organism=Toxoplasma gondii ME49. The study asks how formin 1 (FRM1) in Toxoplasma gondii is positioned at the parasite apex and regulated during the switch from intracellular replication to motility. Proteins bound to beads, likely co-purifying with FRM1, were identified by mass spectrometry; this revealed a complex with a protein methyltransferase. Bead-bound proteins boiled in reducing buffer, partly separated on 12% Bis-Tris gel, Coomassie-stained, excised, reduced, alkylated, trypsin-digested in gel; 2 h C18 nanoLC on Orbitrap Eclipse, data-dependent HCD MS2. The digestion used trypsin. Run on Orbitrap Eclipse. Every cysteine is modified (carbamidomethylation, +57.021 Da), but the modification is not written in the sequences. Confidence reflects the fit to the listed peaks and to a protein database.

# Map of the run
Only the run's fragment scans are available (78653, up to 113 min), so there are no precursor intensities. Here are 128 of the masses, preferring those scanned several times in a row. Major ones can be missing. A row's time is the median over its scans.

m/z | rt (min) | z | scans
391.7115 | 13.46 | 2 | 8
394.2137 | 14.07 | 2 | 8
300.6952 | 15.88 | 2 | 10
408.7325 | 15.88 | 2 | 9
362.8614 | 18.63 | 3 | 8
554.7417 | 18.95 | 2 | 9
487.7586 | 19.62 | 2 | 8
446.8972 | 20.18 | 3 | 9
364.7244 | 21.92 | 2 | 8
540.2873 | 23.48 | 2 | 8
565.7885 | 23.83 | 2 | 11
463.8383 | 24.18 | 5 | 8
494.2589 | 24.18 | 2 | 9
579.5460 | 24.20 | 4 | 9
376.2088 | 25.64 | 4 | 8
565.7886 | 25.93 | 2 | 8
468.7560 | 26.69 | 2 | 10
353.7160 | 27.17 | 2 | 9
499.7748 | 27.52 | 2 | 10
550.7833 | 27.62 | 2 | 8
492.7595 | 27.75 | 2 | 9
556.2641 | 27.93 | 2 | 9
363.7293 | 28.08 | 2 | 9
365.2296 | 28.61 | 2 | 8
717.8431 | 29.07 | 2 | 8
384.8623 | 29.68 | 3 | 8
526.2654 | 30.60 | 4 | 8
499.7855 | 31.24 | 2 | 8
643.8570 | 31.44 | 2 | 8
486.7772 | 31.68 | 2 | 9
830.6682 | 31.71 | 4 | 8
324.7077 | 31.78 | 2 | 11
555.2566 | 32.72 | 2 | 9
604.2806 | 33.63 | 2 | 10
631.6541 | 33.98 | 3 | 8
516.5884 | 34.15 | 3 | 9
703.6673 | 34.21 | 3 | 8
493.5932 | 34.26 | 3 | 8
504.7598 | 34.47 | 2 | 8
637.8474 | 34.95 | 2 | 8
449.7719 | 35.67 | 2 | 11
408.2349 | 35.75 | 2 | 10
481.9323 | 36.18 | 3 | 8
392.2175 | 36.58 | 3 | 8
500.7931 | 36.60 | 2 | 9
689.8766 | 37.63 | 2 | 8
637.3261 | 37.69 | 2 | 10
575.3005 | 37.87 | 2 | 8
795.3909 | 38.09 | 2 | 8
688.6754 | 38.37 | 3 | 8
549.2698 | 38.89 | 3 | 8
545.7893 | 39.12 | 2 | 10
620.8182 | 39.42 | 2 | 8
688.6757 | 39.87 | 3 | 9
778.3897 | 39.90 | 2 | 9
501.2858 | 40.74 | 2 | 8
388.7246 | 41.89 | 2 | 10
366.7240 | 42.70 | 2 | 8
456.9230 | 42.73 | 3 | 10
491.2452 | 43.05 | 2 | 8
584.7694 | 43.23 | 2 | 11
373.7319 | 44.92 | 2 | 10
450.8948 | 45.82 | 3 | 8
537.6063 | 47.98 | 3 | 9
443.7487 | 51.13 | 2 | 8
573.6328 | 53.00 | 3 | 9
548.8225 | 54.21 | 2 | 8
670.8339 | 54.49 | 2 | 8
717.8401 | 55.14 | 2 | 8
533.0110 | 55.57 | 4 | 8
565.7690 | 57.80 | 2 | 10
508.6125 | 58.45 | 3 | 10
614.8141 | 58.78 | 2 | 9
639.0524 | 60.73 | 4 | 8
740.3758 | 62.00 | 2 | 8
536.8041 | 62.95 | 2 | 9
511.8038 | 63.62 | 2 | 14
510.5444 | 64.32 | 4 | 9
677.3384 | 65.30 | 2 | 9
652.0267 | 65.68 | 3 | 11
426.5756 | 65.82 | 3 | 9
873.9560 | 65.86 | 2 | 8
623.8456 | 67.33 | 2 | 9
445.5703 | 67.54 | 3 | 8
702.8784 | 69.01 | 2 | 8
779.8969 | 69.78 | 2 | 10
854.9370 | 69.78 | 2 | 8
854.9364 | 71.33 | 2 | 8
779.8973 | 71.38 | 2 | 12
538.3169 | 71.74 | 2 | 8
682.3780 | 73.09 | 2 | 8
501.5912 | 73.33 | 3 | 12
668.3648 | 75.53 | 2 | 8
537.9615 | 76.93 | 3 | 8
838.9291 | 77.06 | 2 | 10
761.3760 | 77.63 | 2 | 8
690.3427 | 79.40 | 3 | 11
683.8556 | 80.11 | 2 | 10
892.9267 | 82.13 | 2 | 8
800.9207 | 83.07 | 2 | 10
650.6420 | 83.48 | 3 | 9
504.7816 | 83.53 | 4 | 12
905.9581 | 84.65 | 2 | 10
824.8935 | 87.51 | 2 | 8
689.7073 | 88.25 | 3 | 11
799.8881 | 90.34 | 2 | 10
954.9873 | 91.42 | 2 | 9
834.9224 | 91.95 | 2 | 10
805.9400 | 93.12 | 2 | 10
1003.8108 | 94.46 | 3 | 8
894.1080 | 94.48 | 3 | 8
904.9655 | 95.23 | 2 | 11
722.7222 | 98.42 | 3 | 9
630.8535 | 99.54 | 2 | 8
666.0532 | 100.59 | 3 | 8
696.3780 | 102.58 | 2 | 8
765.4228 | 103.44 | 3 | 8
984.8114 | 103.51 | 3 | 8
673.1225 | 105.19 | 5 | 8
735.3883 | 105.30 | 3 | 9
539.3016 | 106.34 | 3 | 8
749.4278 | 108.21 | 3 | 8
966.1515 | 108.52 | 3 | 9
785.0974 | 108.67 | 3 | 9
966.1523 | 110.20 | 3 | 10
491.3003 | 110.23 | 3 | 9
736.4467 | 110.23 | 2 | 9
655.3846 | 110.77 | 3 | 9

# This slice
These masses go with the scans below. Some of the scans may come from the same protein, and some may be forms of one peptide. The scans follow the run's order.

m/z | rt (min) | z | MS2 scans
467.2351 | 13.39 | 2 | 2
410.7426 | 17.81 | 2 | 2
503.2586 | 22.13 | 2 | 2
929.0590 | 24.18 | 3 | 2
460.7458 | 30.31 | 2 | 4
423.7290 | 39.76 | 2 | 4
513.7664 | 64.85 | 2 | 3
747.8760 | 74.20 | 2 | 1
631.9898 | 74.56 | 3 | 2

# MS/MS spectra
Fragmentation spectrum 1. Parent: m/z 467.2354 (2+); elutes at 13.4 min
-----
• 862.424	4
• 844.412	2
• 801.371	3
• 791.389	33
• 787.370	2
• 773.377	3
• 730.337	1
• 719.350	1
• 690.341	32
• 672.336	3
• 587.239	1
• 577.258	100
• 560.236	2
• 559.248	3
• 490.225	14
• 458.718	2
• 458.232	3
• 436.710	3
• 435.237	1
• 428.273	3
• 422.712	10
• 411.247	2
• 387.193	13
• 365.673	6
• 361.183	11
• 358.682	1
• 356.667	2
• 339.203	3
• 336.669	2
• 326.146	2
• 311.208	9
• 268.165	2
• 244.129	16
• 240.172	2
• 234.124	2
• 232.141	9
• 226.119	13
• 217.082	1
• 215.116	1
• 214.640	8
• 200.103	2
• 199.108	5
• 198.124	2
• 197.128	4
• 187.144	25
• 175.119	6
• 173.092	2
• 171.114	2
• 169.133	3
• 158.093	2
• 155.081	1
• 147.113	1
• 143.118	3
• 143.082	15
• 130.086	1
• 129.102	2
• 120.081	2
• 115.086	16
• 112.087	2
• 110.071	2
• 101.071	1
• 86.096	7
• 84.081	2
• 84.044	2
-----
Best candidate: AATLSEEGR
P(correct): 99%
Protein: Trichohyalin (TGME49_225200, S8EXC3)
Peak assignments: 175.119 y1, 232.141 y2, 361.183 y3, 490.225 y4, 577.258 y5, 690.341 y6, 791.389 y7, 862.424 y8, 143.082 b2, 244.129 b3, 158.093 y1-NH3, 215.116 y2-NH3, 559.248 y5-H2O, 560.236 y5-NH3, 672.336 y6-H2O, 336.669 y6-H2O++, 773.377 y7-H2O, 387.193 y7-H2O++, 844.412 y8-H2O, 422.712 y8-H2O++, 226.119 b3-H2O, 339.203 b4-H2O, 115.086 a2, 458.232 precursor-H2O++, 458.718 precursor-NH3++, 155.081 internal AT-H2O, 173.092 internal AT, 217.082 internal SE, 84.044 Imm-E-H2O, 86.096 Imm-L/I, 112.087 Imm-R-NH3

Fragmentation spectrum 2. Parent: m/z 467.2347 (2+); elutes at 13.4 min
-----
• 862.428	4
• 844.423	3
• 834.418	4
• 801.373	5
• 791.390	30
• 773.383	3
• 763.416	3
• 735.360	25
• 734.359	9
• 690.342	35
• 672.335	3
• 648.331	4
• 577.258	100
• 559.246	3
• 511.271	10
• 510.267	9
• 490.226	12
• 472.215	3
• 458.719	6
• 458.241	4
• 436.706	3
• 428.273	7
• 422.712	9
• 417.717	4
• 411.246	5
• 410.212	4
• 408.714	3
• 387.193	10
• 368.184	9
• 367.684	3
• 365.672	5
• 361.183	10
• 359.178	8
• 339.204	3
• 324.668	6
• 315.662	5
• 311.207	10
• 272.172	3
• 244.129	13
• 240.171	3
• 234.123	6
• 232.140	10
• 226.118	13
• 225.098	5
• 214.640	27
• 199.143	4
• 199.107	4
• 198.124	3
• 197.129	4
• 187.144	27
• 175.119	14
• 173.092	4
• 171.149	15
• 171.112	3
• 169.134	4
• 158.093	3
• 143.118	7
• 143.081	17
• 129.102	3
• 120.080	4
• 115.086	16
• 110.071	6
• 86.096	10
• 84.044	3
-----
The same precursor as scan 1 and at about the same time. Recurring here: scan 1's y1, y2, y3, y4, y5, y6, y7 and y8.
Best candidate: AATLSEEGR
P(correct): 99%
Protein: Trichohyalin (TGME49_225200, S8EXC3)
Peak assignments: 175.119 y1, 232.140 y2, 361.183 y3, 490.226 y4, 577.258 y5, 690.342 y6, 791.390 y7, 862.428 y8, 143.081 b2, 244.129 b3, 158.093 y1-NH3, 472.215 y4-H2O, 559.246 y5-H2O, 672.335 y6-H2O, 773.383 y7-H2O, 387.193 y7-H2O++, 844.423 y8-H2O, 422.712 y8-H2O++, 226.118 b3-H2O, 339.204 b4-H2O, 115.086 a2, 458.719 precursor-NH3++, 173.092 internal AT, 84.044 Imm-E-H2O, 86.096 Imm-L/I

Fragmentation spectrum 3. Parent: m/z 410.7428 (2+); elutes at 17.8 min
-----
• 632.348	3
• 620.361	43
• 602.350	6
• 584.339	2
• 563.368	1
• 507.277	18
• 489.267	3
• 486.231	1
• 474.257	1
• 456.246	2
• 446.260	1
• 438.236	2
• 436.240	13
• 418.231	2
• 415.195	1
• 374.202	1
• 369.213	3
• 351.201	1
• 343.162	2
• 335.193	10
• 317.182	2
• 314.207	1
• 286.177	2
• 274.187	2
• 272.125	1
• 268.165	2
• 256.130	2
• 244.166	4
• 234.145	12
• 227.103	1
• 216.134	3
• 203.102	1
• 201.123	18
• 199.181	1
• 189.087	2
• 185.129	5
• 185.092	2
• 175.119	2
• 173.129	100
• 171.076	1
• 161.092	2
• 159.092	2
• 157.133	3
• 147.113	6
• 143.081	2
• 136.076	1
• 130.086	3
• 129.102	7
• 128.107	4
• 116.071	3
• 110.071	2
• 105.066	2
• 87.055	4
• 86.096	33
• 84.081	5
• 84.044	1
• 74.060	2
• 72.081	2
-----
Best candidate: SILATTSK
P(correct): 99%
Protein: Trichohyalin (TGME49_225200, S8EXC3)
Peak assignments: 147.113 y1, 234.145 y2, 335.193 y3, 436.240 y4, 507.277 y5, 620.361 y6, 201.123 b2, 314.207 b3, 129.102 y1-H2O, 130.086 y1-NH3, 216.134 y2-H2O, 317.182 y3-H2O, 418.231 y4-H2O, 489.267 y5-H2O, 602.350 y6-H2O, 173.129 a2, 157.133 internal LA-CO, 161.092 internal TS-CO, 171.076 internal TS-H2O, 185.092 internal TT-H2O, 185.129 internal LA, 189.087 internal TS, 203.102 internal TT, 268.165 internal LAT-H2O, 286.177 internal LAT, 74.060 Imm-T, 84.081 Imm-K-NH3, 86.096 Imm-L/I

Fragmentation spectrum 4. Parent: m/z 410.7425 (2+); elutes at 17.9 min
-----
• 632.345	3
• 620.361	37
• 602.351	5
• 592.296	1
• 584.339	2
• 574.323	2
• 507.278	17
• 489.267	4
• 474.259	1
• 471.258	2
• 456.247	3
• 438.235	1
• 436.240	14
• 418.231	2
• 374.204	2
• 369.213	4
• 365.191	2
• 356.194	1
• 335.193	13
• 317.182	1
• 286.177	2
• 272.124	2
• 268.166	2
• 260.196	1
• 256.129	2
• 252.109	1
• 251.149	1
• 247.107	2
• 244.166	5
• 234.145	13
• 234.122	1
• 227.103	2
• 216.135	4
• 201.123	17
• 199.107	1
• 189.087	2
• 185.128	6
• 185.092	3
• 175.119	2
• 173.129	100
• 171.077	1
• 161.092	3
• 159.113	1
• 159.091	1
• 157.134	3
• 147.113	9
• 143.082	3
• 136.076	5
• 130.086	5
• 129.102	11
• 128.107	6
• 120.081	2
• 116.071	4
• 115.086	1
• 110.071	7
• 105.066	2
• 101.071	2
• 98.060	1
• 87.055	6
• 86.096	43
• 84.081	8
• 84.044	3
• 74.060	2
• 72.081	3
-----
Same precursor as scan 3 and at about the same time. Shared peaks include scan 3's b2, y1, y2, y3, y4, y5 and y6.
Best candidate: SILATTSK
P(correct): 99%
Protein: Trichohyalin (TGME49_225200, S8EXC3)
Peak assignments: 147.113 y1, 234.145 y2, 335.193 y3, 436.240 y4, 507.278 y5, 620.361 y6, 201.123 b2, 129.102 y1-H2O, 130.086 y1-NH3, 216.135 y2-H2O, 317.182 y3-H2O, 418.231 y4-H2O, 489.267 y5-H2O, 602.351 y6-H2O, 173.129 a2, 157.134 internal LA-CO, 161.092 internal TS-CO, 171.077 internal TS-H2O, 185.128 internal LA, 189.087 internal TS, 268.166 internal LAT-H2O, 286.177 internal LAT, 74.060 Imm-T, 84.081 Imm-K-NH3, 86.096 Imm-L/I

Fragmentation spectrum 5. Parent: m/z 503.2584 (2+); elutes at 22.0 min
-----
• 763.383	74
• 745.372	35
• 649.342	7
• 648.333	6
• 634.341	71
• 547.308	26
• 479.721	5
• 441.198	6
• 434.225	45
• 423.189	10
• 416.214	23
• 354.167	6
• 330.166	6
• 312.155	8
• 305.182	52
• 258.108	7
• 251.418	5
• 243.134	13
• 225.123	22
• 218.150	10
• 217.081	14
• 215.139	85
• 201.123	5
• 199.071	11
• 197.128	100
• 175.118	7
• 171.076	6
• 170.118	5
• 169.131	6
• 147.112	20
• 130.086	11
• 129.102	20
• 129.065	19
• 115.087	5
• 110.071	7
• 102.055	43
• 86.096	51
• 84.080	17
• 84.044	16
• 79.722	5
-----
Best candidate: EIESIESAK
P(correct): 99%
Protein: Trichohyalin (TGME49_225200, S8EXC3)
Peak assignments: 147.112 y1, 218.150 y2, 305.182 y3, 434.225 y4, 547.308 y5, 634.341 y6, 763.383 y7, 243.134 b2, 129.102 y1-H2O, 130.086 y1-NH3, 201.123 y2-NH3, 416.214 y4-H2O, 745.372 y7-H2O, 225.123 b2-H2O, 354.167 b3-H2O, 441.198 b4-H2O, 102.055 a1, 215.139 a2, 199.071 internal ES-H2O, 217.081 internal ES, 312.155 internal IES-H2O, 330.166 internal IES, 84.044 Imm-E-H2O, 84.080 Imm-K-NH3, 86.096 Imm-L/I

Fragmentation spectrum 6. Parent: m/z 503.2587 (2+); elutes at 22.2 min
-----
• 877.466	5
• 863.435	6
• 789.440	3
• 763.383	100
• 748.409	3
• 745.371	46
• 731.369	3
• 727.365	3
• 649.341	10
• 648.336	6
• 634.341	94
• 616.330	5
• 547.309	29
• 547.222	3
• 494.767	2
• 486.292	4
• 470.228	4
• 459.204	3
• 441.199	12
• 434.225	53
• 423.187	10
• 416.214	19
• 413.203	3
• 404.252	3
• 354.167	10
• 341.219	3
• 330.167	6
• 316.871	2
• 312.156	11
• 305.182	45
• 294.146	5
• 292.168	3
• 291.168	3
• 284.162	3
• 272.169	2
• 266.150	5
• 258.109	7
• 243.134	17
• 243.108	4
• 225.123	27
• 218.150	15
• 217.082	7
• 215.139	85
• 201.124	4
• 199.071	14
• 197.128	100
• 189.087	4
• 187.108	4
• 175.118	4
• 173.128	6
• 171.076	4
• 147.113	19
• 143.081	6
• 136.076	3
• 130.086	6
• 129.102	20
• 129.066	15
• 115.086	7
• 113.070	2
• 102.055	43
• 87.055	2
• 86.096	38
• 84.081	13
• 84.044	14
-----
Same precursor as scan 5 and at about the same time. The peaks in common include that scan's b2, y1, y2, y3, y4, y5, y6 and y7.
Best candidate: EIESIESAK
P(correct): 99%
Protein: Trichohyalin (TGME49_225200, S8EXC3)
Peak assignments: 147.113 y1, 218.150 y2, 305.182 y3, 434.225 y4, 547.309 y5, 634.341 y6, 763.383 y7, 243.134 b2, 459.204 b4, 129.102 y1-H2O, 130.086 y1-NH3, 201.124 y2-NH3, 416.214 y4-H2O, 616.330 y6-H2O, 745.371 y7-H2O, 225.123 b2-H2O, 354.167 b3-H2O, 441.199 b4-H2O, 102.055 a1, 215.139 a2, 189.087 internal ES-CO, 199.071 internal ES-H2O, 217.082 internal ES, 312.156 internal IES-H2O, 330.167 internal IES, 84.044 Imm-E-H2O, 84.081 Imm-K-NH3, 86.096 Imm-L/I

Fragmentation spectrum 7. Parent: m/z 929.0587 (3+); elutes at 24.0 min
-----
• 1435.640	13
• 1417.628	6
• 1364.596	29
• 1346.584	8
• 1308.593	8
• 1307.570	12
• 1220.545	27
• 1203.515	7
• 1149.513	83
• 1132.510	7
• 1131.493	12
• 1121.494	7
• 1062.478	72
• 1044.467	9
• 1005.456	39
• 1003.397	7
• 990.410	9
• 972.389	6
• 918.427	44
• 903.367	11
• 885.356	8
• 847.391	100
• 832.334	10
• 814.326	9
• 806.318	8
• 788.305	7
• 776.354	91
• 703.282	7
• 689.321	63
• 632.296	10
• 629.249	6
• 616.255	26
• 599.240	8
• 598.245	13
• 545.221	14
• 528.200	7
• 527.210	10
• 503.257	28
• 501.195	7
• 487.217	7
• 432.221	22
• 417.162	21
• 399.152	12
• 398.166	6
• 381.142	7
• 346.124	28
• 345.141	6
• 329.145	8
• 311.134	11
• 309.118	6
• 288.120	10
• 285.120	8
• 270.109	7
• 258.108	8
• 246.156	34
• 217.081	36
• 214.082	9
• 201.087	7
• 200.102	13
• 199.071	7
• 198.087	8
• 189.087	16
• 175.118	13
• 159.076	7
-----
Best candidate: SEEAQASEASSGSEAGSASGSAASGEAGEAR
P(correct): 99%
Protein: Trichohyalin (TGME49_225200, S8EXC3)
Peak assignments: 175.118 y1, 246.156 y2, 432.221 y4, 503.257 y5, 632.296 y6, 689.321 y7, 776.354 y8, 847.391 y9, 918.427 y10, 1005.456 y11, 1062.478 y12, 1149.513 y13, 1220.545 y14, 1307.570 y15, 1364.596 y16, 1435.640 y17, 217.081 b2, 346.124 b3, 417.162 b4, 545.221 b5, 616.255 b6, 703.282 b7, 832.334 b8, 903.367 b9, 990.410 b10, 1044.467 y12-H2O, 1131.493 y13-H2O, 1203.515 y14-NH3, 1346.584 y16-H2O, 1417.628 y17-H2O, 199.071 b2-H2O, 399.152 b4-H2O, 527.210 b5-H2O, 528.200 b5-NH3, 598.245 b6-H2O, 599.240 b6-NH3, 814.326 b8-H2O, 885.356 b9-H2O, 972.389 b10-H2O, 189.087 a2, 159.076 internal AS, 200.102 internal AQ, 201.087 internal EA, 258.108 internal EAG, 270.109 internal ASE-H2O, 288.120 internal ASE, 311.134 internal EAQ-H2O, 329.145 internal EAQ, 345.141 internal GSEA

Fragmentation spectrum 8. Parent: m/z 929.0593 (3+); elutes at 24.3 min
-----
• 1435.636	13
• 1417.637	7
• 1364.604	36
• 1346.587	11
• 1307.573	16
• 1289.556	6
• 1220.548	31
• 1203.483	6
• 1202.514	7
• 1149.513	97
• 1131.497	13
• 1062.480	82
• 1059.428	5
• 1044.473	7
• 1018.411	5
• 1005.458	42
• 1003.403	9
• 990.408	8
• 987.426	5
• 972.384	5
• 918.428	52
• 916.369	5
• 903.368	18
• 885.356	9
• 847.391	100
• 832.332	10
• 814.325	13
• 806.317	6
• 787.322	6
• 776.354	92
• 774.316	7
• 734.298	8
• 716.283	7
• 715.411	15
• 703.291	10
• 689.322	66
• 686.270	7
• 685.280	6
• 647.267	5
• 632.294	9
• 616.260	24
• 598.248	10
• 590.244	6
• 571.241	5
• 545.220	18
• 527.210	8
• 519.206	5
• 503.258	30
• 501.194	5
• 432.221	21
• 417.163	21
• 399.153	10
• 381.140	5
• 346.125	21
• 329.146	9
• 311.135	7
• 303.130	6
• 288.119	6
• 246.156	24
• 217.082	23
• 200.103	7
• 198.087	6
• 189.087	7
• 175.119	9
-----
The same precursor as scan 7 and at about the same time. Recurring here: scan 7's y10, y11, y12, y13, y14, y15, y16 and y17.
Best candidate: SEEAQASEASSGSEAGSASGSAASGEAGEAR
P(correct): 99%
Protein: Trichohyalin (TGME49_225200, S8EXC3)
Peak assignments: 175.119 y1, 246.156 y2, 432.221 y4, 503.258 y5, 632.294 y6, 689.322 y7, 776.354 y8, 847.391 y9, 918.428 y10, 1005.458 y11, 1062.480 y12, 1149.513 y13, 1220.548 y14, 1307.573 y15, 1364.604 y16, 1435.636 y17, 217.082 b2, 346.125 b3, 417.163 b4, 545.220 b5, 616.260 b6, 703.291 b7, 832.332 b8, 903.368 b9, 990.408 b10, 1044.473 y12-H2O, 1131.497 y13-H2O, 1346.587 y16-H2O, 1417.637 y17-H2O, 399.153 b4-H2O, 527.210 b5-H2O, 598.248 b6-H2O, 685.280 b7-H2O, 686.270 b7-NH3, 814.325 b8-H2O, 885.356 b9-H2O, 972.384 b10-H2O, 1059.428 b11-H2O, 1203.483 b13-H2O, 189.087 a2, 200.103 internal AQ, 288.119 internal ASE, 303.130 internal ASSG, 311.135 internal EAQ-H2O, 329.146 internal EAQ

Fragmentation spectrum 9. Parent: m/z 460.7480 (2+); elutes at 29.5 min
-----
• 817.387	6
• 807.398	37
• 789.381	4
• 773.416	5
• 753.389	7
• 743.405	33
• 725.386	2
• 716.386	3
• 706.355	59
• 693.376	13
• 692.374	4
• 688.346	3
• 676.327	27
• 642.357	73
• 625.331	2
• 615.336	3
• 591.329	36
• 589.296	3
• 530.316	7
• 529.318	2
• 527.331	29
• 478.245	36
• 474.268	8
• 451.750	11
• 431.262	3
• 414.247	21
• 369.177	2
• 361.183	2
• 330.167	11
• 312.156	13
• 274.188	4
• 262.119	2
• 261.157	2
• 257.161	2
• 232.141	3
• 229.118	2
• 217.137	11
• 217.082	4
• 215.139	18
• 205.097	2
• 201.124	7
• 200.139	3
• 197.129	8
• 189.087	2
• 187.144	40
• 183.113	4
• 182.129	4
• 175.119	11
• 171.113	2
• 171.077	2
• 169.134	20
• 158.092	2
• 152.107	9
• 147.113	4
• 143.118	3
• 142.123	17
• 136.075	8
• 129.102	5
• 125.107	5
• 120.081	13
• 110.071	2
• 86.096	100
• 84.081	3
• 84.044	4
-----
Best candidate: LTDLGM[+15.9949]VR
P(correct): 99%
Protein: Trichohyalin (TGME49_225200, S8EXC3)
Peak assignments: 175.119 y1, 274.188 y2, 478.245 y4, 591.329 y5, 706.355 y6, 807.398 y7, 215.139 b2, 330.167 b3, 158.092 y1-NH3, 257.161 y2-NH3, 414.247 y4-CH4SO, 527.331 y5-CH4SO, 642.357 y6-CH4SO, 688.346 y6-H2O, 743.405 y7-CH4SO, 197.129 b2-H2O, 312.156 b3-H2O, 187.144 a2, 143.118 internal LG-CO, 171.113 internal LG, 189.087 internal TD-CO, 201.124 internal DL-CO, 217.082 internal TD, 229.118 internal DL, 86.096 Imm-L/I

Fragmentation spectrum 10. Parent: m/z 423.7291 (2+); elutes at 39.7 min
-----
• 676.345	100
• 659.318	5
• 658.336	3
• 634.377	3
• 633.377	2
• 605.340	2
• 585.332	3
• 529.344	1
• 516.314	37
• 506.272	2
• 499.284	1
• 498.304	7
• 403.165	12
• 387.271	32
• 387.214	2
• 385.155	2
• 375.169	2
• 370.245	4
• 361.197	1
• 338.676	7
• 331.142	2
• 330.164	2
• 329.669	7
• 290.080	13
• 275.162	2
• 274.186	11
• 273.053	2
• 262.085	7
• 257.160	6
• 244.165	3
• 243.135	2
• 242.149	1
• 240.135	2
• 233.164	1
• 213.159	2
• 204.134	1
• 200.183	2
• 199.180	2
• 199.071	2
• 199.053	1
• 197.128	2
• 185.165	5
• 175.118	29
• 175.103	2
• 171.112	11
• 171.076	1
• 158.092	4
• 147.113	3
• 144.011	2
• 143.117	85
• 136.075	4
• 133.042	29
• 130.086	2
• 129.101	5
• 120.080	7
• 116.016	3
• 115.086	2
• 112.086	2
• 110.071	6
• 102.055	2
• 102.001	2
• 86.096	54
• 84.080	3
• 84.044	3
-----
Best candidate: GLCELVR
P(correct): 99%
Protein: Trichohyalin (TGME49_225200, S8EXC3)
Peak assignments: 175.118 y1, 274.186 y2, 387.271 y3, 516.314 y4, 676.345 y5, 338.676 y5++, 171.112 b2, 331.142 b3, 158.092 y1-NH3, 257.160 y2-NH3, 370.245 y3-NH3, 498.304 y4-H2O, 499.284 y4-NH3, 658.336 y5-H2O, 659.318 y5-NH3, 329.669 y5-H2O++, 330.164 y5-NH3++, 143.117 a2, 185.165 internal LV-CO, 213.159 internal LV, 243.135 internal EL, 262.085 internal CE-CO, 290.080 internal CE, 385.155 internal LCE-H2O, 403.165 internal LCE, 84.044 Imm-E-H2O, 86.096 Imm-L/I, 102.055 Imm-E, 112.086 Imm-R-NH3, 133.042 Imm-C(cam)

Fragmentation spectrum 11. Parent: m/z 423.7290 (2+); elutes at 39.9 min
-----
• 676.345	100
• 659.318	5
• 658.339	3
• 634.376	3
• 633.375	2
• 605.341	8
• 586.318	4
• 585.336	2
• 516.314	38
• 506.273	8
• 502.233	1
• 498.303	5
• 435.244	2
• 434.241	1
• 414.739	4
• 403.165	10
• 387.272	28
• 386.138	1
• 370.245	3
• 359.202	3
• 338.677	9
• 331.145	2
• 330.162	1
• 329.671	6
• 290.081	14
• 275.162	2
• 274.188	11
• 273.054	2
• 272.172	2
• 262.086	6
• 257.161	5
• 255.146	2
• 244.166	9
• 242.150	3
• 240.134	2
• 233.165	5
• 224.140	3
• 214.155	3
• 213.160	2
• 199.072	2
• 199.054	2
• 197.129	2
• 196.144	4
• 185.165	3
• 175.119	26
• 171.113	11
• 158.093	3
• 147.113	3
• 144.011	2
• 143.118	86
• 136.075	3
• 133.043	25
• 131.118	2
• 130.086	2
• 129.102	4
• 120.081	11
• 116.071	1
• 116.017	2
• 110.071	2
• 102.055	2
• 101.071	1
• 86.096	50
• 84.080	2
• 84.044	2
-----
Same precursor as scan 10 and at about the same time. Shared peaks include that scan's b2, b3, y1, y2, y3, y4, y5 and y5++.
Best candidate: GLCELVR
P(correct): 99%
Protein: Trichohyalin (TGME49_225200, S8EXC3)
Peak assignments: 175.119 y1, 274.188 y2, 387.272 y3, 516.314 y4, 676.345 y5, 338.677 y5++, 171.113 b2, 331.145 b3, 158.093 y1-NH3, 257.161 y2-NH3, 370.245 y3-NH3, 498.303 y4-H2O, 658.339 y5-H2O, 659.318 y5-NH3, 329.671 y5-H2O++, 330.162 y5-NH3++, 143.118 a2, 185.165 internal LV-CO, 213.160 internal LV, 262.086 internal CE-CO, 290.081 internal CE, 403.165 internal LCE, 502.233 internal CELV, 84.044 Imm-E-H2O, 86.096 Imm-L/I, 102.055 Imm-E, 133.043 Imm-C(cam)

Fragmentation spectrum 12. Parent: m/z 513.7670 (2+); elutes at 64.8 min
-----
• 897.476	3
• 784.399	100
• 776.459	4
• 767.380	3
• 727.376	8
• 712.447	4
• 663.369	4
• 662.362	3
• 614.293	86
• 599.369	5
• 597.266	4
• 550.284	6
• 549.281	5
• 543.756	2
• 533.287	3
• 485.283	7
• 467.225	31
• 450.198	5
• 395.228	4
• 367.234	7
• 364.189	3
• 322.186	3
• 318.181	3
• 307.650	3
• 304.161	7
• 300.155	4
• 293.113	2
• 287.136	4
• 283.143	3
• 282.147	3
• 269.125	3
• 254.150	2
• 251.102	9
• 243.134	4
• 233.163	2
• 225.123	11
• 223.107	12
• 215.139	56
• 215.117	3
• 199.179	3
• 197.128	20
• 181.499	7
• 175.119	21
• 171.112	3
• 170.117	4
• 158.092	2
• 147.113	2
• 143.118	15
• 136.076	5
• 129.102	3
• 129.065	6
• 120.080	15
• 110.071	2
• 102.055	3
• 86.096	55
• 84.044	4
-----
Best candidate: EIGLFYER
P(correct): 99%
Protein: Trichohyalin (TGME49_225200, S8EXC3)
Peak assignments: 175.119 y1, 304.161 y2, 467.225 y3, 614.293 y4, 307.650 y4++, 727.376 y5, 364.189 y5++, 784.399 y6, 897.476 y7, 243.134 b2, 300.155 b3, 158.092 y1-NH3, 287.136 y2-NH3, 450.198 y3-NH3, 597.266 y4-NH3, 225.123 b2-H2O, 282.147 b3-H2O, 395.228 b4-H2O, 102.055 a1, 215.139 a2, 143.118 internal IG-CO, 171.112 internal IG, 293.113 internal YE, 318.181 internal GLF, 84.044 Imm-E-H2O, 86.096 Imm-L/I, 120.080 Imm-F, 136.076 Imm-Y

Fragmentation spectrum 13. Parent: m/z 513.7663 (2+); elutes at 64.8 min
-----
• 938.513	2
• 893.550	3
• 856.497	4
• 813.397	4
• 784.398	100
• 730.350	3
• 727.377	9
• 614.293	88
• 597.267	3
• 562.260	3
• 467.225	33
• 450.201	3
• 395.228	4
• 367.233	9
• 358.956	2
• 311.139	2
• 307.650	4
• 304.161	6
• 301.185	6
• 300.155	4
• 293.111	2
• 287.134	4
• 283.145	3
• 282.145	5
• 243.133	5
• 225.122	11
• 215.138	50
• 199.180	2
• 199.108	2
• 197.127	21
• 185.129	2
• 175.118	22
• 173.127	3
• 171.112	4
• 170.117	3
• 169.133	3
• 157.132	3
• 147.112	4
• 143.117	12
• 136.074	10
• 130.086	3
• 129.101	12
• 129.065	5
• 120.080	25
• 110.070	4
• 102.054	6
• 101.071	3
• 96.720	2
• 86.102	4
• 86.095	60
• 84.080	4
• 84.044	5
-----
Same precursor as scan 12 and at about the same time. The peaks in common include scan 12's b3, y1, y2, y3, y4, y4++, y5 and y6.
Best candidate: EIGLFYER
P(correct): 99%
Protein: Trichohyalin (TGME49_225200, S8EXC3)
Peak assignments: 175.118 y1, 304.161 y2, 467.225 y3, 614.293 y4, 307.650 y4++, 727.377 y5, 784.398 y6, 243.133 b2, 300.155 b3, 287.134 y2-NH3, 450.201 y3-NH3, 597.267 y4-NH3, 225.122 b2-H2O, 282.145 b3-H2O, 395.228 b4-H2O, 102.054 a1, 215.138 a2, 143.117 internal IG-CO, 171.112 internal IG, 283.145 internal FY-CO, 293.111 internal YE, 311.139 internal FY, 84.044 Imm-E-H2O, 86.095 Imm-L/I, 120.080 Imm-F, 136.074 Imm-Y

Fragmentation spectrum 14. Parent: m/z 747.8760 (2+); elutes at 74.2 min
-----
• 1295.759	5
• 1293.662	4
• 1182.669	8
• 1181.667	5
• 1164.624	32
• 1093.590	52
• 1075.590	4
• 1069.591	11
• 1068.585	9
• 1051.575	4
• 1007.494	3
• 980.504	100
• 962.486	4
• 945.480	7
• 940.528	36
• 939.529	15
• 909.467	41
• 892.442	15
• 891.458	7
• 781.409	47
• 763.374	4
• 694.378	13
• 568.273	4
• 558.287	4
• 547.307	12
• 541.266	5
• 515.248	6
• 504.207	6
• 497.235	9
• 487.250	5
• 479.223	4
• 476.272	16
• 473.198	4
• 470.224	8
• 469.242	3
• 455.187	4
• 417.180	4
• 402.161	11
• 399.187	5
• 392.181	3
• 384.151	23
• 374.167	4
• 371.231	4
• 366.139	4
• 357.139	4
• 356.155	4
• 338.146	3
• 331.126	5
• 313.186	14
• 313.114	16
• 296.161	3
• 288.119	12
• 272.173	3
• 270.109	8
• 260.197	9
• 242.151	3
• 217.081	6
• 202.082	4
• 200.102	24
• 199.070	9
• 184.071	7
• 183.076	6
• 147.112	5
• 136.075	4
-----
Best candidate: GGSEALAQSFASELK
P(correct): 99%
Protein: Trichohyalin (TGME49_225200, S8EXC3)
Peak assignments: 147.112 y1, 260.197 y2, 476.272 y4, 547.307 y5, 694.378 y6, 781.409 y7, 909.467 y8, 980.504 y9, 1093.590 y10, 1164.624 y11, 1293.662 y12, 202.082 b3, 331.126 b4, 402.161 b5, 515.248 b6, 371.231 y3-H2O, 891.458 y8-H2O, 892.442 y8-NH3, 962.486 y9-H2O, 1075.590 y10-H2O, 184.071 b3-H2O, 313.114 b4-H2O, 384.151 b5-H2O, 497.235 b6-H2O, 568.273 b7-H2O, 374.167 a5, 487.250 a6, 199.070 internal SE-H2O, 200.102 internal AQ, 217.081 internal SE, 270.109 internal SEA-H2O, 288.119 internal SEA, 313.186 internal LAQ

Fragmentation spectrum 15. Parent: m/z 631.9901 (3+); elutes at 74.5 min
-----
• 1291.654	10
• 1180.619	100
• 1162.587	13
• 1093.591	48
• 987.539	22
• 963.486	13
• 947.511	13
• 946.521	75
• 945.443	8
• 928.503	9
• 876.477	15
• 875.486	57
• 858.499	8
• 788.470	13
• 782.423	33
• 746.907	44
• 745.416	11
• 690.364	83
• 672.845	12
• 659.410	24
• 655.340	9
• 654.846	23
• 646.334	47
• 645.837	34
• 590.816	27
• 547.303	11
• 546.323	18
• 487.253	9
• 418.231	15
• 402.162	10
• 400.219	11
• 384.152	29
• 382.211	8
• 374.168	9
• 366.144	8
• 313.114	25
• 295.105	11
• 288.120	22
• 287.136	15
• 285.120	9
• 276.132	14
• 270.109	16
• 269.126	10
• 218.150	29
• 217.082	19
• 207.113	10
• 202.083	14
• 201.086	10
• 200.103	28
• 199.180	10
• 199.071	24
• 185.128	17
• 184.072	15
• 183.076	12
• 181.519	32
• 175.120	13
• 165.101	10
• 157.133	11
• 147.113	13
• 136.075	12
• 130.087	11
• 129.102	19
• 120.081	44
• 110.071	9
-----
Against scan 14, this peptide measures about 399.21 Da heavier. The peaks in common include scan 14's b3, b5 and y1. Moved by the same mass: scan 14's y2 to 659.410 (y6 here), y4 to 875.486 (y8 here), y5 to 946.521 (y9 here), y6 to 1093.591 (y10 here), y7 to 1180.619 (y11 here).
Best candidate: GGSEALAQSFASELKAEAK
P(correct): 99%
Protein: Trichohyalin (TGME49_225200, S8EXC3)
Peak assignments: 147.113 y1, 218.150 y2, 418.231 y4, 546.323 y5, 659.410 y6, 875.486 y8, 946.521 y9, 1093.591 y10, 547.303 y10++, 1180.619 y11, 590.816 y11++, 654.846 y12++, 690.364 y13++, 746.907 y14++, 782.423 y15++, 202.083 b3, 402.162 b5, 129.102 y1-H2O, 130.087 y1-NH3, 400.219 y4-H2O, 928.503 y9-H2O, 1291.654 y12-NH3, 645.837 y12-H2O++, 646.334 y12-NH3++, 184.072 b3-H2O, 313.114 b4-H2O, 384.152 b5-H2O, 374.168 a5, 157.133 internal AL-CO, 183.076 internal EA-H2O, 185.128 internal AL, 199.071 internal SE-H2O, 200.103 internal AQ, 201.086 internal EA, 217.082 internal SE, 269.126 internal AQS-H2O, 270.109 internal SEA-H2O, 287.136 internal AQS, 288.120 internal SEA, 120.081 Imm-F

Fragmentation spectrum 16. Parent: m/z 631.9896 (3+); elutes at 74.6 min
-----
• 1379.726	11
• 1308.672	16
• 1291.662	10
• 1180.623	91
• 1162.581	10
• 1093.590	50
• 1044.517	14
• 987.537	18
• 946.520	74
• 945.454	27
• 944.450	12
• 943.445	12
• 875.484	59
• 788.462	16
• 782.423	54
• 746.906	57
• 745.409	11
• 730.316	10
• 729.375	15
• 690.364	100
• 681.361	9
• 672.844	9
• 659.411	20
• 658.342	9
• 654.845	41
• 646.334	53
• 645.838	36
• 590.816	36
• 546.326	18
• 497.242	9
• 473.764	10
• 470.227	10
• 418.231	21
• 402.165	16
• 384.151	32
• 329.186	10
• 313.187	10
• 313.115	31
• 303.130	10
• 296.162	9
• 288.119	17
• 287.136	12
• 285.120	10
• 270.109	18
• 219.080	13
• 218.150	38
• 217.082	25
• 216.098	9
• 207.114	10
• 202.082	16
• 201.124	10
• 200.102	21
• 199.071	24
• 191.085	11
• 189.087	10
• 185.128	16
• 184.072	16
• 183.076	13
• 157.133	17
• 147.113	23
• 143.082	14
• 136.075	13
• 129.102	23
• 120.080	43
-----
Same precursor as scan 15 and at about the same time. The peaks in common include that scan's y9, y10, y11, y11++, y12++, y13++, y14++ and y15++.
Best candidate: GGSEALAQSFASELKAEAK
P(correct): 99%
Protein: Trichohyalin (TGME49_225200, S8EXC3)
Peak assignments: 147.113 y1, 218.150 y2, 418.231 y4, 546.326 y5, 659.411 y6, 875.484 y8, 946.520 y9, 473.764 y9++, 1093.590 y10, 1180.623 y11, 590.816 y11++, 1308.672 y12, 654.845 y12++, 1379.726 y13, 690.364 y13++, 746.906 y14++, 782.423 y15++, 202.082 b3, 402.165 b5, 129.102 y1-H2O, 201.124 y2-NH3, 329.186 y3-H2O, 1291.662 y12-NH3, 645.838 y12-H2O++, 646.334 y12-NH3++, 681.361 y13-H2O++, 184.072 b3-H2O, 313.115 b4-H2O, 384.151 b5-H2O, 157.133 internal AL-CO, 185.128 internal AL, 189.087 internal SE-CO, 199.071 internal SE-H2O, 200.102 internal AQ, 216.098 internal QS, 217.082 internal SE, 270.109 internal SEA-H2O, 287.136 internal AQS, 288.119 internal SEA, 313.187 internal LAQ, 120.080 Imm-F

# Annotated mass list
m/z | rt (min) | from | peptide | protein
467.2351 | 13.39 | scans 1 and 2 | AATLSEEGR | Trichohyalin (S8EXC3)
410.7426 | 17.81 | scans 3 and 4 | SILATTSK | Trichohyalin (S8EXC3)
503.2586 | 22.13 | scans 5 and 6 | EIESIESAK | Trichohyalin (S8EXC3)
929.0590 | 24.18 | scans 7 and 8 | SEEAQASEASSGSEAGSASGSAASGEAGEAR | Trichohyalin (S8EXC3)
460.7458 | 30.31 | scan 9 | LTDLGM[+15.9949]VR | Trichohyalin (S8EXC3)
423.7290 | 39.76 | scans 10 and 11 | GLCELVR | Trichohyalin (S8EXC3)
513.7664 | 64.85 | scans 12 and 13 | EIGLFYER | Trichohyalin (S8EXC3)
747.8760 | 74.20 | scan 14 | GGSEALAQSFASELK | Trichohyalin (S8EXC3)
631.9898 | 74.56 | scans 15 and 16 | GGSEALAQSFASELKAEAK | Trichohyalin (S8EXC3)

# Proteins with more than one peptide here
- Scans 1, 2, 3, 4, 5, 6, 7, 8, 9, 10, 11, 12, 13, 14, 15 and 16: 9 peptides of Trichohyalin (TGME49_225200, S8EXC3). These scans cover residues 448-455, 460-466, 526-592, 609-617 and 632-639 of its 1641 residues.